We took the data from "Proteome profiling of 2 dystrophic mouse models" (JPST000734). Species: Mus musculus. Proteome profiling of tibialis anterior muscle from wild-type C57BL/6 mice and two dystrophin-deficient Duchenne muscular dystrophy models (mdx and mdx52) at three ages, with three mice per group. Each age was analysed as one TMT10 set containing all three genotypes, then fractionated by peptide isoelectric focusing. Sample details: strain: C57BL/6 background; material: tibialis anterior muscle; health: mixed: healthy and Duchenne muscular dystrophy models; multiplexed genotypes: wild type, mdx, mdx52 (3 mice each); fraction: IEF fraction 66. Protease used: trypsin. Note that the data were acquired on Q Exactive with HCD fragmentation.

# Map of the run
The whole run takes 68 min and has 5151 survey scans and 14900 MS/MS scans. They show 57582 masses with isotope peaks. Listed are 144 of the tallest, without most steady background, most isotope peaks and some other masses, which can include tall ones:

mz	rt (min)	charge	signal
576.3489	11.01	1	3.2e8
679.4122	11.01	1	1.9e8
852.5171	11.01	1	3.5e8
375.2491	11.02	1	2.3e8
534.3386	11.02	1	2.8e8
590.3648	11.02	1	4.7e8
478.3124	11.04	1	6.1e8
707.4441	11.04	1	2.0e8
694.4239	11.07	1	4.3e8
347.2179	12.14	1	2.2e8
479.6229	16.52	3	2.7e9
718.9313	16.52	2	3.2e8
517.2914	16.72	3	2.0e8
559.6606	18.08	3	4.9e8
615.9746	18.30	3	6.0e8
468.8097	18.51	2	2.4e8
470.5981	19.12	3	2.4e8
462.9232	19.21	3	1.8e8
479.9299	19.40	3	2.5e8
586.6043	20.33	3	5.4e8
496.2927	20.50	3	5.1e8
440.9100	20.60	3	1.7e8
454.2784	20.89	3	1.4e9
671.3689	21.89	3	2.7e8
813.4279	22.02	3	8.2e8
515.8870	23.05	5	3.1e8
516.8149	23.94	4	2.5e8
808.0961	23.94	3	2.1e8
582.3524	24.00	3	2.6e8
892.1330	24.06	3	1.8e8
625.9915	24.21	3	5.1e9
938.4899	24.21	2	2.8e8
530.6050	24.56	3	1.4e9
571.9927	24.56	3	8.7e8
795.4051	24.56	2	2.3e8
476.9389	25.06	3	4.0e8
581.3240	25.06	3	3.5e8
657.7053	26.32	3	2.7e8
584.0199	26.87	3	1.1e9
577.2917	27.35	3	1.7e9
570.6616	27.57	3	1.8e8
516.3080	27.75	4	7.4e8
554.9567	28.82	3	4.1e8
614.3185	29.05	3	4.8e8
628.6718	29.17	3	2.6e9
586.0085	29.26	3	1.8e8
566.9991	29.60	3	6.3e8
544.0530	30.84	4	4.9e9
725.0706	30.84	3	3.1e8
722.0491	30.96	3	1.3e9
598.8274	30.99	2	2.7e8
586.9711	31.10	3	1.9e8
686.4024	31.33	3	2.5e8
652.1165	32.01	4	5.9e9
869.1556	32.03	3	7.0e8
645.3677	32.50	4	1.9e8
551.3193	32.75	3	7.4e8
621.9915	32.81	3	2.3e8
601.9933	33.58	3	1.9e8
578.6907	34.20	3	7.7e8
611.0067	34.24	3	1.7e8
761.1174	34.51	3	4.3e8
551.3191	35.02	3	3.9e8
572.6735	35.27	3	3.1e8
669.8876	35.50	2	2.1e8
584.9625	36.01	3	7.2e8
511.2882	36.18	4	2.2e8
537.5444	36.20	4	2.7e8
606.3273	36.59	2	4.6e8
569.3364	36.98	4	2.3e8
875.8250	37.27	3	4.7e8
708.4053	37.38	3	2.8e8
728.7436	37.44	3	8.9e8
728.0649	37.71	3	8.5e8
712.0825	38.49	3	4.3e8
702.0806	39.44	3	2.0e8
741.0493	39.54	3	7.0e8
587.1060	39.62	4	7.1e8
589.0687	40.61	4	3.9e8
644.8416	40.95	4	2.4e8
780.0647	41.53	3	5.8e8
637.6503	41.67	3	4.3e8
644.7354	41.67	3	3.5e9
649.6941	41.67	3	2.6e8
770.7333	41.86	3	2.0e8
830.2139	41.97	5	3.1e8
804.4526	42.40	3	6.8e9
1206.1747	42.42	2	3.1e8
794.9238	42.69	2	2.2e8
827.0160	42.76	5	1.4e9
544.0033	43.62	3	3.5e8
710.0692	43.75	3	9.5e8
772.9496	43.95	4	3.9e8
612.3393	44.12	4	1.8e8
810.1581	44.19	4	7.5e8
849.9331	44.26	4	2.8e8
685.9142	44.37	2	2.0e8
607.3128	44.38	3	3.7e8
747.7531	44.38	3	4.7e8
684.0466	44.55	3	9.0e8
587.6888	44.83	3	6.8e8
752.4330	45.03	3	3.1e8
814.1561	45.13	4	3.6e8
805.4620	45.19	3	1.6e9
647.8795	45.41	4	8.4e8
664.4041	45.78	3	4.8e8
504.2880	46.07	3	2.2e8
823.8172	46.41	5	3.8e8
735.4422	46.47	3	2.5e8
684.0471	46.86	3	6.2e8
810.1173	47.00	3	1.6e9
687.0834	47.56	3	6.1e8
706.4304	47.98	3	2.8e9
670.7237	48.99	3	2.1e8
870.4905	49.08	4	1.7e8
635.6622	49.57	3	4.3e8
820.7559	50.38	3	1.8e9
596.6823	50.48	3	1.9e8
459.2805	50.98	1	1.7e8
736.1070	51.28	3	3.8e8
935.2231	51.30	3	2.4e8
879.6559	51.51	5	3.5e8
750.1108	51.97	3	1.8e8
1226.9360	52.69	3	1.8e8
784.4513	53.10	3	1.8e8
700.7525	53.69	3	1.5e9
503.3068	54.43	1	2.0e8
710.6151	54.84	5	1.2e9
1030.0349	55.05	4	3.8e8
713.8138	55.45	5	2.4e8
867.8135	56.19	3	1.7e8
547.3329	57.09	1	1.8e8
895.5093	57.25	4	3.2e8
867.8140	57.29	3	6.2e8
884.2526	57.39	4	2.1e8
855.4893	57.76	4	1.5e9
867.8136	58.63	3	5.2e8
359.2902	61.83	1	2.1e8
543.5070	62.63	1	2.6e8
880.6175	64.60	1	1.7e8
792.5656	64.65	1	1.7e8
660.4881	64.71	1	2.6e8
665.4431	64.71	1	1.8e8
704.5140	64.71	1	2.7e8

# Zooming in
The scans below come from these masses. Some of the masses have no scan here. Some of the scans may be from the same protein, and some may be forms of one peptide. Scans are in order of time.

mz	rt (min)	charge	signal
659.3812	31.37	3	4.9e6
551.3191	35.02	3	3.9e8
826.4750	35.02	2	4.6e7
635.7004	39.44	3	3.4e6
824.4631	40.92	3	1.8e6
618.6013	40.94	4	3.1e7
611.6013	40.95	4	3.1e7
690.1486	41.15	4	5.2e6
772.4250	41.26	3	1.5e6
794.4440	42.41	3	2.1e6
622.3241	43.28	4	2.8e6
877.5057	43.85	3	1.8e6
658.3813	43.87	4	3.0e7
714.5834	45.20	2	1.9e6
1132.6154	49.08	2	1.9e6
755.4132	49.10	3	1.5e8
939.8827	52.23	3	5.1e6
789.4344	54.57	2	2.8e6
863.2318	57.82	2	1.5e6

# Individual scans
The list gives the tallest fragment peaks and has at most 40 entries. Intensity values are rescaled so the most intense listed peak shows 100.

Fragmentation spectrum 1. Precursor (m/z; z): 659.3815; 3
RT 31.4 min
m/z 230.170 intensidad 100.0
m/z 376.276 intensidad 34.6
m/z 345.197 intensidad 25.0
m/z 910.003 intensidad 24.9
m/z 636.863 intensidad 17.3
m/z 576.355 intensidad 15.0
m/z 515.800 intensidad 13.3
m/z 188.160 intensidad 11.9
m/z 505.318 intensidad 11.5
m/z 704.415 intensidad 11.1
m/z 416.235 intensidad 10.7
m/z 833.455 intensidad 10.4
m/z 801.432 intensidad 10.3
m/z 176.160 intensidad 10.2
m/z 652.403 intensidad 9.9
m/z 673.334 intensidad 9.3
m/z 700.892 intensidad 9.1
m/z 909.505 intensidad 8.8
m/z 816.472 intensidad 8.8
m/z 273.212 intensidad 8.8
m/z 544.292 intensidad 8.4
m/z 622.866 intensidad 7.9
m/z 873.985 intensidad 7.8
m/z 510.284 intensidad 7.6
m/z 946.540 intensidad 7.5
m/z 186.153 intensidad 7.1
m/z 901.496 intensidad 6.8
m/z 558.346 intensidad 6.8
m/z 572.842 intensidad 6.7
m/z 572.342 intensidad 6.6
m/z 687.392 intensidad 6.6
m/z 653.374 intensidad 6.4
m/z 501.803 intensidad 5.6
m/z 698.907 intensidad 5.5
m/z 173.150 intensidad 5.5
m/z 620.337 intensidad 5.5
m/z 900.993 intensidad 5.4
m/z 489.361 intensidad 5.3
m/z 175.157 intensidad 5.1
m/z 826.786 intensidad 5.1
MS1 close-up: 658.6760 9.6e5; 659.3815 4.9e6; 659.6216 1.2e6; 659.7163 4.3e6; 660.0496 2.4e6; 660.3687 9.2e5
Peptide: (tmt)-DAQEK(tmt)LEQAEK(tmt), near certain, 99%
Assigned peaks:
- 230.170: whole tag
- 345.197: b1
- 376.276: y1
- 416.235: b2
- 505.318: y2
- 515.800: b5 2+
- 544.292: b3
- 558.346: y3-H2O
- 572.342: b6 2+
- 572.842: b6 2+ isotope
- 576.355: y3
- 636.863: b7 2+
- 652.403: y7 2+
- 653.374: parent-H2O 3+
- 673.334: b4
- 687.392: y4-NH3
- 700.892: b8 2+
- 704.415: y4
- 816.472: y10 2+
- 833.455: y5
- 946.540: y6

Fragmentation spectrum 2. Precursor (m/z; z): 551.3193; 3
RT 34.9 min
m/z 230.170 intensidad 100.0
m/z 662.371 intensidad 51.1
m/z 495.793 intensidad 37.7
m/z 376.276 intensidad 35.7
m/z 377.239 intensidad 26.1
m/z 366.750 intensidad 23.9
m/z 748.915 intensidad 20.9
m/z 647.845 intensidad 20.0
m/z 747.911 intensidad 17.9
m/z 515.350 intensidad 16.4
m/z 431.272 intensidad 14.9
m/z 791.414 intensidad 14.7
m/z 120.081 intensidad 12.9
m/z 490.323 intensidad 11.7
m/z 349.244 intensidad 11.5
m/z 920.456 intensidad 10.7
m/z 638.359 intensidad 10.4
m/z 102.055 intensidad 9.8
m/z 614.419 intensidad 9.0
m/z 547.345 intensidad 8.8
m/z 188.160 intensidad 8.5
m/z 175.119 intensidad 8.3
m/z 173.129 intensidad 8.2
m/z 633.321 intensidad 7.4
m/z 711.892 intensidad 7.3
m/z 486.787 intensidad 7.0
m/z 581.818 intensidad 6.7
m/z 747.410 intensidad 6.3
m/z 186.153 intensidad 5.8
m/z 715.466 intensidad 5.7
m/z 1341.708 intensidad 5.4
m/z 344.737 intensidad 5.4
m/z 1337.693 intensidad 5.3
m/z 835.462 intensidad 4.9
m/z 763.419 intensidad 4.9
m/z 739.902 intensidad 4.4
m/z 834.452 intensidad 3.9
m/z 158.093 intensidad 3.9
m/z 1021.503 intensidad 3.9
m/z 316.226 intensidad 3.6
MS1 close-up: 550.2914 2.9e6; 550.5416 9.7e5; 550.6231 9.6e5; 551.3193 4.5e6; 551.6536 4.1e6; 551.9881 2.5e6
Peptide: (tmt)-FLGDEETVRK(tmt), near certain, 99%
Assigned peaks:
- 102.055: imm. E
- 120.081: imm. F
- 230.170: whole tag
- 316.226: y3 2+
- 349.244: a1
- 366.750: y4 2+
- 376.276: y1
- 377.239: b1
- 431.272: y5 2+
- 486.787: y6-H2O 2+
- 490.323: b2
- 495.793: y6 2+
- 515.350: y2-NH3
- 547.345: b3
- 581.818: y8 2+
- 614.419: y3-NH3
- 638.359: y9 2+
- 662.371: b4
- 715.466: y4-NH3
- 763.419: a5
- 791.414: b5
- 920.456: b6
- 1021.503: b7

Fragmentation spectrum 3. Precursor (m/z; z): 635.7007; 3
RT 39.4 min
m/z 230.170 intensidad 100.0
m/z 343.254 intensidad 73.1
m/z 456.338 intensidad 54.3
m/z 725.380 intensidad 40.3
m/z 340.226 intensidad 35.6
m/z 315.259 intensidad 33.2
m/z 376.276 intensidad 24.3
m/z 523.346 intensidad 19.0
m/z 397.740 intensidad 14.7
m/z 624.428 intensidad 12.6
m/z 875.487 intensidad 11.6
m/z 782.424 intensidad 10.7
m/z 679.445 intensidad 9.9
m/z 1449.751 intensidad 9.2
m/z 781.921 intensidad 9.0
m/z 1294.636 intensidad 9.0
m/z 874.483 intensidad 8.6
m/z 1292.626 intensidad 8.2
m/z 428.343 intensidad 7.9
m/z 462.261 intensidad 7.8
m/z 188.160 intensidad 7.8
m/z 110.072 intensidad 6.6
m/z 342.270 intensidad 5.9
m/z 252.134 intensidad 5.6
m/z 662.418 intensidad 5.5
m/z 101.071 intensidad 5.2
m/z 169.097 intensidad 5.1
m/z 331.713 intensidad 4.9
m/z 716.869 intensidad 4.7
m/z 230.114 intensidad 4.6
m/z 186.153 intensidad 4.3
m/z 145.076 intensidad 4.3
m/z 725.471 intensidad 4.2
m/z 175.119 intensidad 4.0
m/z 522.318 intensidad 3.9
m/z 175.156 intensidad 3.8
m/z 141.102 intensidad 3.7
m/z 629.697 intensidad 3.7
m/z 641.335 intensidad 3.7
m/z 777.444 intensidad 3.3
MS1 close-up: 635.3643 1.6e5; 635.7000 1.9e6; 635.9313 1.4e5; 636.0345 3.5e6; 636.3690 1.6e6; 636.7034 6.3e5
Peptide: (tmt)-IIPATQEEDRFK(tmt), near certain, 99%
Assigned peaks:
- 101.071: imm. Q
- 141.102: int PA-CO
- 169.097: int PA
- 230.114: int TQ
- 230.170: whole tag
- 315.259: a1
- 331.713: y3-NH3 2+
- 340.226: y3 2+
- 343.254: b1
- 376.276: y1
- 397.740: y4 2+
- 428.343: a2
- 456.338: b2
- 462.261: y5 2+
- 523.346: y2
- 624.428: b4
- 629.697: parent-H2O 3+
- 641.335: y8 2+
- 662.418: y3-NH3
- 679.445: y3
- 716.869: y10-NH3 2+
- 725.380: y10 2+
- 725.471: b5
- 777.444: y4-NH3
- 781.921: y11 2+
- 782.424: y11 2+ isotope
- 1449.751: y10

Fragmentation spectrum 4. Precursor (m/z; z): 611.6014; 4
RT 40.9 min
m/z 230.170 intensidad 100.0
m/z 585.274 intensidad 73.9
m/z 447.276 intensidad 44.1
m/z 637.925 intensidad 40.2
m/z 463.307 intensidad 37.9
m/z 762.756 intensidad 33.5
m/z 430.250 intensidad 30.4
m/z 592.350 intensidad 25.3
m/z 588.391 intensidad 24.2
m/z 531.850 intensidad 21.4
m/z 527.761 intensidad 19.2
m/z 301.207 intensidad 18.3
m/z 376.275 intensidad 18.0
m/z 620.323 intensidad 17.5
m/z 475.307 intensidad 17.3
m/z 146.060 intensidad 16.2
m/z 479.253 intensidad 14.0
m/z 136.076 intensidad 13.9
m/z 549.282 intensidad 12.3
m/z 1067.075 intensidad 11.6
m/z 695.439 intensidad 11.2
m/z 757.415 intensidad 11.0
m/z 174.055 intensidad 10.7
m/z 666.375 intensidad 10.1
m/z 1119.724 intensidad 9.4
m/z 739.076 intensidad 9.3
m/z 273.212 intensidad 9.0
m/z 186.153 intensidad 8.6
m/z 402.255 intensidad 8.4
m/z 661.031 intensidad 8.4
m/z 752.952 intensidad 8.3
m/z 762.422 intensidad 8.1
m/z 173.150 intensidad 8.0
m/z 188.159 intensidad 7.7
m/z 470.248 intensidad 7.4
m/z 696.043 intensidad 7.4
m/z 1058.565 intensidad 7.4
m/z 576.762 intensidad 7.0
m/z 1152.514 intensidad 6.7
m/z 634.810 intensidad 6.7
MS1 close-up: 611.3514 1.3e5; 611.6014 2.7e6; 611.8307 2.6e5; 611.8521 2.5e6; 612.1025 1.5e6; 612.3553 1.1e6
Peptide: (tmt)-AEW(kyn)YRDDVLLK(tmt)ESK(tmt), very likely, 90%
Assigned peaks:
- 136.076: imm. Y
- 230.170: whole tag
- 273.212: a1
- 301.207: b1
- 376.275: y1
- 402.255: a2
- 430.250: b2
- 463.307: y2
- 470.248: b5 2+
- 475.307: y4 2+
- 527.761: b6 2+
- 531.850: y5 2+
- 576.762: b7-NH3 2+
- 585.274: b7 2+
- 588.391: y6 2+
- 592.350: y3
- 620.323: b3
- 634.810: b8 2+
- 637.925: y7 2+
- 661.031: b12 3+
- 695.439: y8 2+
- 752.952: y9 2+
- 1152.514: b7-NH3

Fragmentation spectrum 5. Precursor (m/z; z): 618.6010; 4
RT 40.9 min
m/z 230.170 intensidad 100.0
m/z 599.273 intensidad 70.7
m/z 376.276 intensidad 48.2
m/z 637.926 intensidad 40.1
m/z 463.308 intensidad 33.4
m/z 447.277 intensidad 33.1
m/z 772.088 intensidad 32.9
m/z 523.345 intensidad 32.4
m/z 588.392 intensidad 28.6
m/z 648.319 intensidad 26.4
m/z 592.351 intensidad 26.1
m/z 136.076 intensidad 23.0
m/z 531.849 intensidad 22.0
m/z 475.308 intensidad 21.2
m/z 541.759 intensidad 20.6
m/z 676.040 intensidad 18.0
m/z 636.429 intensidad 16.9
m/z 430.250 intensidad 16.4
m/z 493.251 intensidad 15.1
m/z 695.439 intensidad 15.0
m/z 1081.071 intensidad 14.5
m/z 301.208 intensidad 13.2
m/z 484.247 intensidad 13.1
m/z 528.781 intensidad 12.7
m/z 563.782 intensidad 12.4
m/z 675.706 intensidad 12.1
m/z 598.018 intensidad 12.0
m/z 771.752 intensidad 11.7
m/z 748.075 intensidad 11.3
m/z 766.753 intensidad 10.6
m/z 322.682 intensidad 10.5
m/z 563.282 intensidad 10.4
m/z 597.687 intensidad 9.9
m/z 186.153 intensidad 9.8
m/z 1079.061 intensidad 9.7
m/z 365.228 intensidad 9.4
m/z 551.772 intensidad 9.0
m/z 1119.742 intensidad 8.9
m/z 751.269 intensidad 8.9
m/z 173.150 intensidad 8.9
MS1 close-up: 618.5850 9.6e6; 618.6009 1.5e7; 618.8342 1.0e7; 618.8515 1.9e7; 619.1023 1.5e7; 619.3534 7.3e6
Against scan 4, the neutral mass is about 28.00 Da heavier. Shared peaks include that scan's y1, y2, y3, y4 2+, y5 2+, y6 2+, y7 2+ and y8 2+. Moved by the same mass, divided by the ion's charge: that scan's b3 to 648.319, b5 2+ to 484.247, b6 2+ to 541.759, b7 2+ to 599.273.
Peptide: (tmt)-AEW(diox)YRDDVLLK(tmt)ESK(tmt), very likely, 90%
Assigned peaks:
- 136.076: imm. Y
- 230.170: whole tag
- 301.208: b1
- 376.276: y1
- 430.250: b2
- 463.308: y2
- 475.308: y4 2+
- 484.247: b5 2+
- 531.849: y5 2+
- 541.759: b6 2+
- 588.392: y6 2+
- 592.351: y3
- 599.273: b7 2+
- 637.926: y7 2+
- 648.319: b3
- 695.439: y8 2+

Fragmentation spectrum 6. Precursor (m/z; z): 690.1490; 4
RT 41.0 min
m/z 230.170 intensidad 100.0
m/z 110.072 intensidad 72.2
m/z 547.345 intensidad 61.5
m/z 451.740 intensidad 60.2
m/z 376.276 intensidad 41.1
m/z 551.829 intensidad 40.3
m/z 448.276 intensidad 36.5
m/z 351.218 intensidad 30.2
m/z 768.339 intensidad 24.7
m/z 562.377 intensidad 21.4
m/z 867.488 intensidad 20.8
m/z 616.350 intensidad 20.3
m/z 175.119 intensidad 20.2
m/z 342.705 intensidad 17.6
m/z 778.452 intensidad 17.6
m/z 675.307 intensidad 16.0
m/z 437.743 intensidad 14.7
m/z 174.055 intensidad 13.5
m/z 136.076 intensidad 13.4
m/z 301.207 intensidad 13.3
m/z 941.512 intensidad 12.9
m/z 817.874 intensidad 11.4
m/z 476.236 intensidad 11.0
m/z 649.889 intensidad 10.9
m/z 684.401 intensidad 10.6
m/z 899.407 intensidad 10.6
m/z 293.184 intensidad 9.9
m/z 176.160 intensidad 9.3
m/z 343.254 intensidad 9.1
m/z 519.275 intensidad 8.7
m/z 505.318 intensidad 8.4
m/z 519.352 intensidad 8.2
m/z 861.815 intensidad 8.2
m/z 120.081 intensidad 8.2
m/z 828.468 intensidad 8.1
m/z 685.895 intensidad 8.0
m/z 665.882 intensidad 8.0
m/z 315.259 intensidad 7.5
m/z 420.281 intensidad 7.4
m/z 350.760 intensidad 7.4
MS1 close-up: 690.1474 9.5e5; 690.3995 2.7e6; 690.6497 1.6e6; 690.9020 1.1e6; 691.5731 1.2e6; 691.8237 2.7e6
Peptide: (tmt)-LK(tmt)GTEDEVEK(tmt)YSESVK(tmt), near certain, 99%
Assigned peaks:
- 136.076: imm. Y
- 230.170: whole tag
- 315.259: a1
- 343.254: b1
- 350.760: b2 2+
- 376.276: y1
- 551.829: b6 2+
- 562.377: y3
- 616.350: b7 2+
- 649.889: y7 2+
- 665.882: b8 2+
- 685.895: parent-NH3 4+
- 778.452: y5
- 828.468: y10 2+
- 941.512: y6

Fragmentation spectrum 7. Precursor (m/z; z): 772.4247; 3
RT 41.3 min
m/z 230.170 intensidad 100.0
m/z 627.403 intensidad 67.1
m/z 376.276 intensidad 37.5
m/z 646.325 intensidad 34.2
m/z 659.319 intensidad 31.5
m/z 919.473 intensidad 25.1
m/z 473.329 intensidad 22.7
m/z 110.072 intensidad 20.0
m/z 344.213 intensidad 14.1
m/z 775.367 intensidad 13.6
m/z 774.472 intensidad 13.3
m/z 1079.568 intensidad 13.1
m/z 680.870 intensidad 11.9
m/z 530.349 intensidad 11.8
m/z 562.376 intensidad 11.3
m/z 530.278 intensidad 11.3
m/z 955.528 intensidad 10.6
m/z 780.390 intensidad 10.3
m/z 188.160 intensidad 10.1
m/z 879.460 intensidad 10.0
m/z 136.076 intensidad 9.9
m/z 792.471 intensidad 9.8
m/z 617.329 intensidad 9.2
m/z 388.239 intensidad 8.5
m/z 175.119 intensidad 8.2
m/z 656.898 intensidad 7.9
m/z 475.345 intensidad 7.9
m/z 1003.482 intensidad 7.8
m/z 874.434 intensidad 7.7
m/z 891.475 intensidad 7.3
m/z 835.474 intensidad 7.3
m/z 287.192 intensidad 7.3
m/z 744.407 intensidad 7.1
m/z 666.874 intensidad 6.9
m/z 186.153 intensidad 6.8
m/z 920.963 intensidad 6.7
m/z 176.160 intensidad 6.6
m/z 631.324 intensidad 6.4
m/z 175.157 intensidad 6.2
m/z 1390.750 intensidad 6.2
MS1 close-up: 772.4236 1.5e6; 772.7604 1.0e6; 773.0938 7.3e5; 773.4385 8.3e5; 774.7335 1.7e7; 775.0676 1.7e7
Peptide: (tmt)-GTE(me)DEVEK(tmt)YSE(me)SVK(tmt), likely, 70% / (tmt)-GTED(me)EVEK(tmt)YSE(me)SVK(tmt), long shot, 20%
The peaks do not settle the modification site.
Assigned peaks (top candidate):
- 136.076: imm. Y
- 230.170: whole tag
- 287.192: b1
- 344.213: y4-H2O 2+
- 376.276: y1
- 388.239: b2
- 475.345: y2
- 562.376: y3
- 646.325: b4
- 656.898: y7 2+
- 680.870: b8 2+
- 775.367: b5
- 792.471: y5
- 835.474: y10 2+
- 874.434: b6
- 920.963: b12 2+
- 955.528: y6
- 1003.482: b7

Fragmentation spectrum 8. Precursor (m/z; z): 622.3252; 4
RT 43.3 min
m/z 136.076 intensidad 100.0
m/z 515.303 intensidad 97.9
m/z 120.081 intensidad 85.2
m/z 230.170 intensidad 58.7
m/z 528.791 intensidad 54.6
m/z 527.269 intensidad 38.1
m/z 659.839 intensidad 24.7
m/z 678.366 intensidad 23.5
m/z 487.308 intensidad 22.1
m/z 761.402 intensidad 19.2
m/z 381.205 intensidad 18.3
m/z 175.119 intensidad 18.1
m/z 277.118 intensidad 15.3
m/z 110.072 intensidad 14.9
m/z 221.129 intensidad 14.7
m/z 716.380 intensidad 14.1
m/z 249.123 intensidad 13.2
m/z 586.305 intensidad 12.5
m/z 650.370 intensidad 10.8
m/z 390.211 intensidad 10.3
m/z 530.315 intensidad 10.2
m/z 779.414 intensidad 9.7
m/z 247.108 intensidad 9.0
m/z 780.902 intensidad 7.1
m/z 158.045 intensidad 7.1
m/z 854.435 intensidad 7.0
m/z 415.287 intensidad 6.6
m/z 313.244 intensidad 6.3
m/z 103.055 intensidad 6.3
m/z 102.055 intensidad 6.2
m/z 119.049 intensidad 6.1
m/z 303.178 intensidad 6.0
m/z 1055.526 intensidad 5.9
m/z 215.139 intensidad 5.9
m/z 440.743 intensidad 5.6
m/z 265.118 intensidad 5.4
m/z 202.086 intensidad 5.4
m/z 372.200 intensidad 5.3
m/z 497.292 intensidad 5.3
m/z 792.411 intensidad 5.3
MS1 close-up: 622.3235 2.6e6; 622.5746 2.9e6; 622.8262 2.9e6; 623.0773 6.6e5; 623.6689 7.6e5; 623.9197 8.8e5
Peptide: (tmt)-GK(succ)YTFEIFDGK(tmt)DSHQR, very likely, 90%
Assigned peaks:
- 102.055: imm. E
- 110.072: imm. H
- 120.081: imm. F
- 136.076: imm. Y
- 175.119: y1
- 221.129: int TF-CO
- 230.170: whole tag
- 247.108: int YT-H2O
- 249.123: int TF
- 265.118: int YT
- 277.118: int FE
- 303.178: y2
- 381.205: b4-H2O 2+
- 390.211: b4 2+
- 415.287: int GK(tmt)
- 487.308: a2
- 497.292: b2-H2O
- 515.303: b2
- 527.269: y4
- 528.791: y7 2+
- 530.315: int DGK(tmt)
- 586.305: y8 2+
- 650.370: a3
- 659.839: y9 2+
- 678.366: b3
- 716.380: y10 2+
- 761.402: b4-H2O
- 779.414: b4
- 780.902: y11 2+
- 854.435: y12 2+
- 1055.526: b6

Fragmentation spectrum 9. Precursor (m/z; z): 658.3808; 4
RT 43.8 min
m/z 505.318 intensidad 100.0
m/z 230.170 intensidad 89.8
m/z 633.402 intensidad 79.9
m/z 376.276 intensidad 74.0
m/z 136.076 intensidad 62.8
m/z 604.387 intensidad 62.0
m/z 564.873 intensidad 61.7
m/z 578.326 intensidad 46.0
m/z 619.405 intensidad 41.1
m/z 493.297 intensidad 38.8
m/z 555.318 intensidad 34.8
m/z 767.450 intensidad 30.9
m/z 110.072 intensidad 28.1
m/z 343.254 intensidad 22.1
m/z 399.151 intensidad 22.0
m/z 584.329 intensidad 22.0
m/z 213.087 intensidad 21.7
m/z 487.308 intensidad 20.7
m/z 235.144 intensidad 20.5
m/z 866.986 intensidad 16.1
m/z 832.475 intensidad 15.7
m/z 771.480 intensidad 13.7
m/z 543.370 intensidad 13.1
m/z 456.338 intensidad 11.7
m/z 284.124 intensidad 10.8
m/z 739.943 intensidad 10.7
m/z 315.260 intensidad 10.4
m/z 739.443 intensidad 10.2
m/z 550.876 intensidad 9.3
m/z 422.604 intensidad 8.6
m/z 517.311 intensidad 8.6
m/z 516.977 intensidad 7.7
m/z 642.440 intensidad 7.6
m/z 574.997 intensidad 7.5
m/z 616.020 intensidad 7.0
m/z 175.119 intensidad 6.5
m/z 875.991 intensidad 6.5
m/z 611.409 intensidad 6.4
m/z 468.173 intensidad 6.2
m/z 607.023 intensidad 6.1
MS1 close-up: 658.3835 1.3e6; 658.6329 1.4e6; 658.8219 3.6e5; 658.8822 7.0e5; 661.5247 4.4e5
Peptide: (tmt)-ILSVEK(tmt)HPDADSLYVEK(tmt), near certain, 99%
Assigned peaks:
- 110.072: imm. H
- 136.076: imm. Y
- 213.087: int PD
- 230.170: whole tag
- 284.124: int PDA
- 315.260: a1
- 343.254: b1
- 376.276: y1
- 399.151: int PDAD
- 422.604: b7 3+
- 456.338: b2
- 487.308: y2-H2O
- 493.297: b9 3+
- 505.318: y2
- 516.977: b10 3+
- 517.311: b10 3+ isotope
- 543.370: b3
- 555.318: b11 3+
- 564.873: b6 2+
- 584.329: b12 3+
- 604.387: y3
- 633.402: b7 2+
- 642.440: b4
- 739.443: b9 2+
- 739.943: b9 2+ isotope
- 767.450: y4
- 771.480: b5
- 832.475: b11 2+
- 866.986: b12-H2O 2+
- 875.991: b12 2+

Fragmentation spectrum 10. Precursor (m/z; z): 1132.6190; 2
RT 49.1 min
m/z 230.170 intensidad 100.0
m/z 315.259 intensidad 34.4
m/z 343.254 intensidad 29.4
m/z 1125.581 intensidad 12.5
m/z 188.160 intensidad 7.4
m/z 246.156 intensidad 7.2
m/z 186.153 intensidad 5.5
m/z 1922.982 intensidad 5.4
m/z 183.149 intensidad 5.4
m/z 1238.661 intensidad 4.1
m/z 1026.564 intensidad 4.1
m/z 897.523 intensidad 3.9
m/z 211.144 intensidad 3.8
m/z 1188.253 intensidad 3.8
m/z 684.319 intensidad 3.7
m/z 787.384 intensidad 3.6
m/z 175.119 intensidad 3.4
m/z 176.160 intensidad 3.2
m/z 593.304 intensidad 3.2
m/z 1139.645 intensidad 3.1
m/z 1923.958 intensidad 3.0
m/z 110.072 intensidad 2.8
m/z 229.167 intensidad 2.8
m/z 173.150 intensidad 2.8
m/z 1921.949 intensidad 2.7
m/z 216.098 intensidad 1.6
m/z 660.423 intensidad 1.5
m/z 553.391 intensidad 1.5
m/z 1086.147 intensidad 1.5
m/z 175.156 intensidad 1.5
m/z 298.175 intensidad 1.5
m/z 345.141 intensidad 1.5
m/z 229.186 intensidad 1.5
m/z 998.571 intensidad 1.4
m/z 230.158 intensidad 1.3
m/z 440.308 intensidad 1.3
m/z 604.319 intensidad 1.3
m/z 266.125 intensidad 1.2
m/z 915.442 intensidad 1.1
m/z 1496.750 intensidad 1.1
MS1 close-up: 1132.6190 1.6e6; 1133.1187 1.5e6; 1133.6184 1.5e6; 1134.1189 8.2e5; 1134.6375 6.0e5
Peptide: (tmt)-IPLSQEEIPLQGHAFEAR, near certain, 99%
Assigned peaks:
- 110.072: imm. H
- 175.119: y1
- 183.149: int PL-CO
- 211.144: int PL
- 216.098: int SQ
- 230.170: whole tag
- 246.156: y2
- 266.125: int GHA
- 298.175: int PLS
- 315.259: a1
- 343.254: b1
- 345.141: int SQE
- 440.308: b2
- 553.391: b3
- 593.304: y5
- 604.319: int PLQGHA
- 684.319: int PLSQEE
- 787.384: y7
- 897.523: b6
- 915.442: y8
- 998.571: a7
- 1026.564: b7
- 1125.581: y10
- 1139.645: b8
- 1238.661: y11
- 1496.750: y13

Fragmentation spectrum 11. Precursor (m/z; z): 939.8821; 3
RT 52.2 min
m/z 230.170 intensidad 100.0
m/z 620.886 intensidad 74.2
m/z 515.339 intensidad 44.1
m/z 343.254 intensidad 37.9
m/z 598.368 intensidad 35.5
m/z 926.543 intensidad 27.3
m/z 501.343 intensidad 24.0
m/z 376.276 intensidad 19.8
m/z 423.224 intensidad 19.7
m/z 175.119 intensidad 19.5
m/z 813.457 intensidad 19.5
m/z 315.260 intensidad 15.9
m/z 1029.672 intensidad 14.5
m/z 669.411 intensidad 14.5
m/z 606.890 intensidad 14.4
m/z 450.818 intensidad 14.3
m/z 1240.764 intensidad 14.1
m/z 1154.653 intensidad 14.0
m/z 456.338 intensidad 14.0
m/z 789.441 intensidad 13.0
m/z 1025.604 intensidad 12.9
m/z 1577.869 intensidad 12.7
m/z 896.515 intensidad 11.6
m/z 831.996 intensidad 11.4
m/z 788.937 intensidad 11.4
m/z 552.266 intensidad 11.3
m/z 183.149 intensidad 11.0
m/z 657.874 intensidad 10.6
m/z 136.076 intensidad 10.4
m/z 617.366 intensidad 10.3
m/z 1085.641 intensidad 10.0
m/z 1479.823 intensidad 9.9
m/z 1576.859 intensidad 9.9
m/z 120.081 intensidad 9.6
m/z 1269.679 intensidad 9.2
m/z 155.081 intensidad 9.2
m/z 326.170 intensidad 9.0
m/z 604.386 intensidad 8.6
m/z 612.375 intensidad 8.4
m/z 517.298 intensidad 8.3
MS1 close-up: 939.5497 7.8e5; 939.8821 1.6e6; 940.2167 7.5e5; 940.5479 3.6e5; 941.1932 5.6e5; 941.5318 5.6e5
Peptide: (tmt)-LLSK(tmt)EPNPPIDEVINTPGVVAR via the M+1 peak, near certain, 99%
Assigned peaks:
- 155.081: int PG
- 175.119: y1
- 230.170: whole tag
- 315.260: a1
- 326.170: int PID
- 343.254: b1
- 423.224: int PPID
- 450.818: b4 2+
- 456.338: b2
- 515.339: b5 2+
- 552.266: int PPIDE
- 598.368: y6
- 612.375: b7-NH3 2+
- 620.886: b7 2+
- 669.411: b8 2+
- 788.937: y15 2+
- 789.441: y15 2+ isotope
- 813.457: y8
- 831.996: b11 2+
- 896.515: b12 2+
- 926.543: y9
- 1025.604: y10
- 1029.672: b5
- 1154.653: y11
- 1240.764: b7
- 1269.679: y12
- 1479.823: y14
- 1576.859: y15
- 1577.869: y15 isotope

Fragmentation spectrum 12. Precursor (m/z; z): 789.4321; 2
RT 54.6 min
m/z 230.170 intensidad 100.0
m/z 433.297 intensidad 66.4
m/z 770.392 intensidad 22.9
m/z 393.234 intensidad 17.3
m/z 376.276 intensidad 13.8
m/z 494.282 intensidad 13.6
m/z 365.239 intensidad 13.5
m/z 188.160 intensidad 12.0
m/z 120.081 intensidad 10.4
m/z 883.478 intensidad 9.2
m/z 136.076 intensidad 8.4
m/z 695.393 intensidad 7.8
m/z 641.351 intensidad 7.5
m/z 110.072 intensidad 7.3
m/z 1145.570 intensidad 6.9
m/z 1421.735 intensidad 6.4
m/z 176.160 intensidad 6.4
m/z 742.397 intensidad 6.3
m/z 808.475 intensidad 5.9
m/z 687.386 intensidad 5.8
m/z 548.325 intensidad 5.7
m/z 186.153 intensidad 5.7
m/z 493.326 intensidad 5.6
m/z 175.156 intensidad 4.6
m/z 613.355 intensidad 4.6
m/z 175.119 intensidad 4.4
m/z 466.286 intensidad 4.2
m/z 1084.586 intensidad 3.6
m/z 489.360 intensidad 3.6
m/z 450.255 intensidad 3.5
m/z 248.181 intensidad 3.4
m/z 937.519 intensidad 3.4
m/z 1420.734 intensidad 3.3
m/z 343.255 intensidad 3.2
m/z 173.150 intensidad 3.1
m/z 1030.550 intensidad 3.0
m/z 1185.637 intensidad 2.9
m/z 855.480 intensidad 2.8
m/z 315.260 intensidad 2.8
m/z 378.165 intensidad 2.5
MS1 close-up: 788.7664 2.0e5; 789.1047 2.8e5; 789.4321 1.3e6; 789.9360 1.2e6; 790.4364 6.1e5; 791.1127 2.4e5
Peptide: (tmt)-YTFEIFDGK(tmt), near certain, 99%
Assigned peaks:
- 120.081: imm. F
- 136.076: imm. Y
- 230.170: whole tag
- 365.239: a1
- 376.276: y1
- 378.165: int TFE
- 393.234: b1
- 433.297: y2
- 466.286: a2
- 494.282: b2
- 548.325: y3
- 613.355: a3
- 641.351: b3
- 695.393: y4
- 742.397: a4
- 770.392: b4
- 808.475: y5
- 855.480: a5
- 883.478: b5
- 937.519: y6
- 1030.550: b6
- 1084.586: y7
- 1145.570: b7
- 1185.637: y8

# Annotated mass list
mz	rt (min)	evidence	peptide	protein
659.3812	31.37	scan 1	(tmt)-DAQEK(tmt)LEQAEK(tmt)	Tpm2
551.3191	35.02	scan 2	(tmt)-FLGDEETVRK(tmt)	Pgam2 (or a close relative)
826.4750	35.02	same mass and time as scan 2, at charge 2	(tmt)-FLGDEETVRK(tmt)	Pgam2 (or a close relative)
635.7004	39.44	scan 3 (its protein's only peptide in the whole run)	(tmt)-IIPATQEEDRFK(tmt)	Mpp3 (rests on one peptide)
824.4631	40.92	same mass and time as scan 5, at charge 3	(tmt)-AEW(diox)YRDDVLLK(tmt)ESK(tmt)	Myom2
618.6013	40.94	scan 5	(tmt)-AEW(diox)YRDDVLLK(tmt)ESK(tmt)	Myom2
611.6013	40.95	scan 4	(tmt)-AEW(kyn)YRDDVLLK(tmt)ESK(tmt)	Myom2
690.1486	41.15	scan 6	(tmt)-LK(tmt)GTEDEVEK(tmt)YSESVK(tmt)	Tpm2
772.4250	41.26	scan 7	(tmt)-GTE(me)DEVEK(tmt)YSE(me)SVK(tmt) (site uncertain)	Tpm2
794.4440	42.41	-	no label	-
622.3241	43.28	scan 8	(tmt)-GK(succ)YTFEIFDGK(tmt)DSHQR	Myom2
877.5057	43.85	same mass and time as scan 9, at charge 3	(tmt)-ILSVEK(tmt)HPDADSLYVEK(tmt)	Yars1
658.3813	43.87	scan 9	(tmt)-ILSVEK(tmt)HPDADSLYVEK(tmt)	Yars1
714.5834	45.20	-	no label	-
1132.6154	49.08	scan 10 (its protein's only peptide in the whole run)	(tmt)-IPLSQEEIPLQGHAFEAR	Mccc1 (rests on one peptide)
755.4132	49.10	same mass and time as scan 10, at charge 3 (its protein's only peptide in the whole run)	(tmt)-IPLSQEEIPLQGHAFEAR	Mccc1 (rests on one peptide)
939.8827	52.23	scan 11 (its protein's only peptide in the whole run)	(tmt)-LLSK(tmt)EPNPPIDEVINTPGVVAR via the M+1 peak	Kpna1 (rests on one peptide)
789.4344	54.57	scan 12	(tmt)-YTFEIFDGK(tmt)	Myom2
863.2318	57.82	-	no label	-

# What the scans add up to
- Scans 1, 6 and 7: 3 peptides of Tropomyosin beta chain (Tpm2, P58774). These scans cover residues 50-76 of its 284 residues.
- Scans 4, 5, 8 and 12: 3 peptides of Myomesin 2 (Myom2, Q14BI5). These scans cover residues 314-327 and 1299-1314 of its 1463 residues.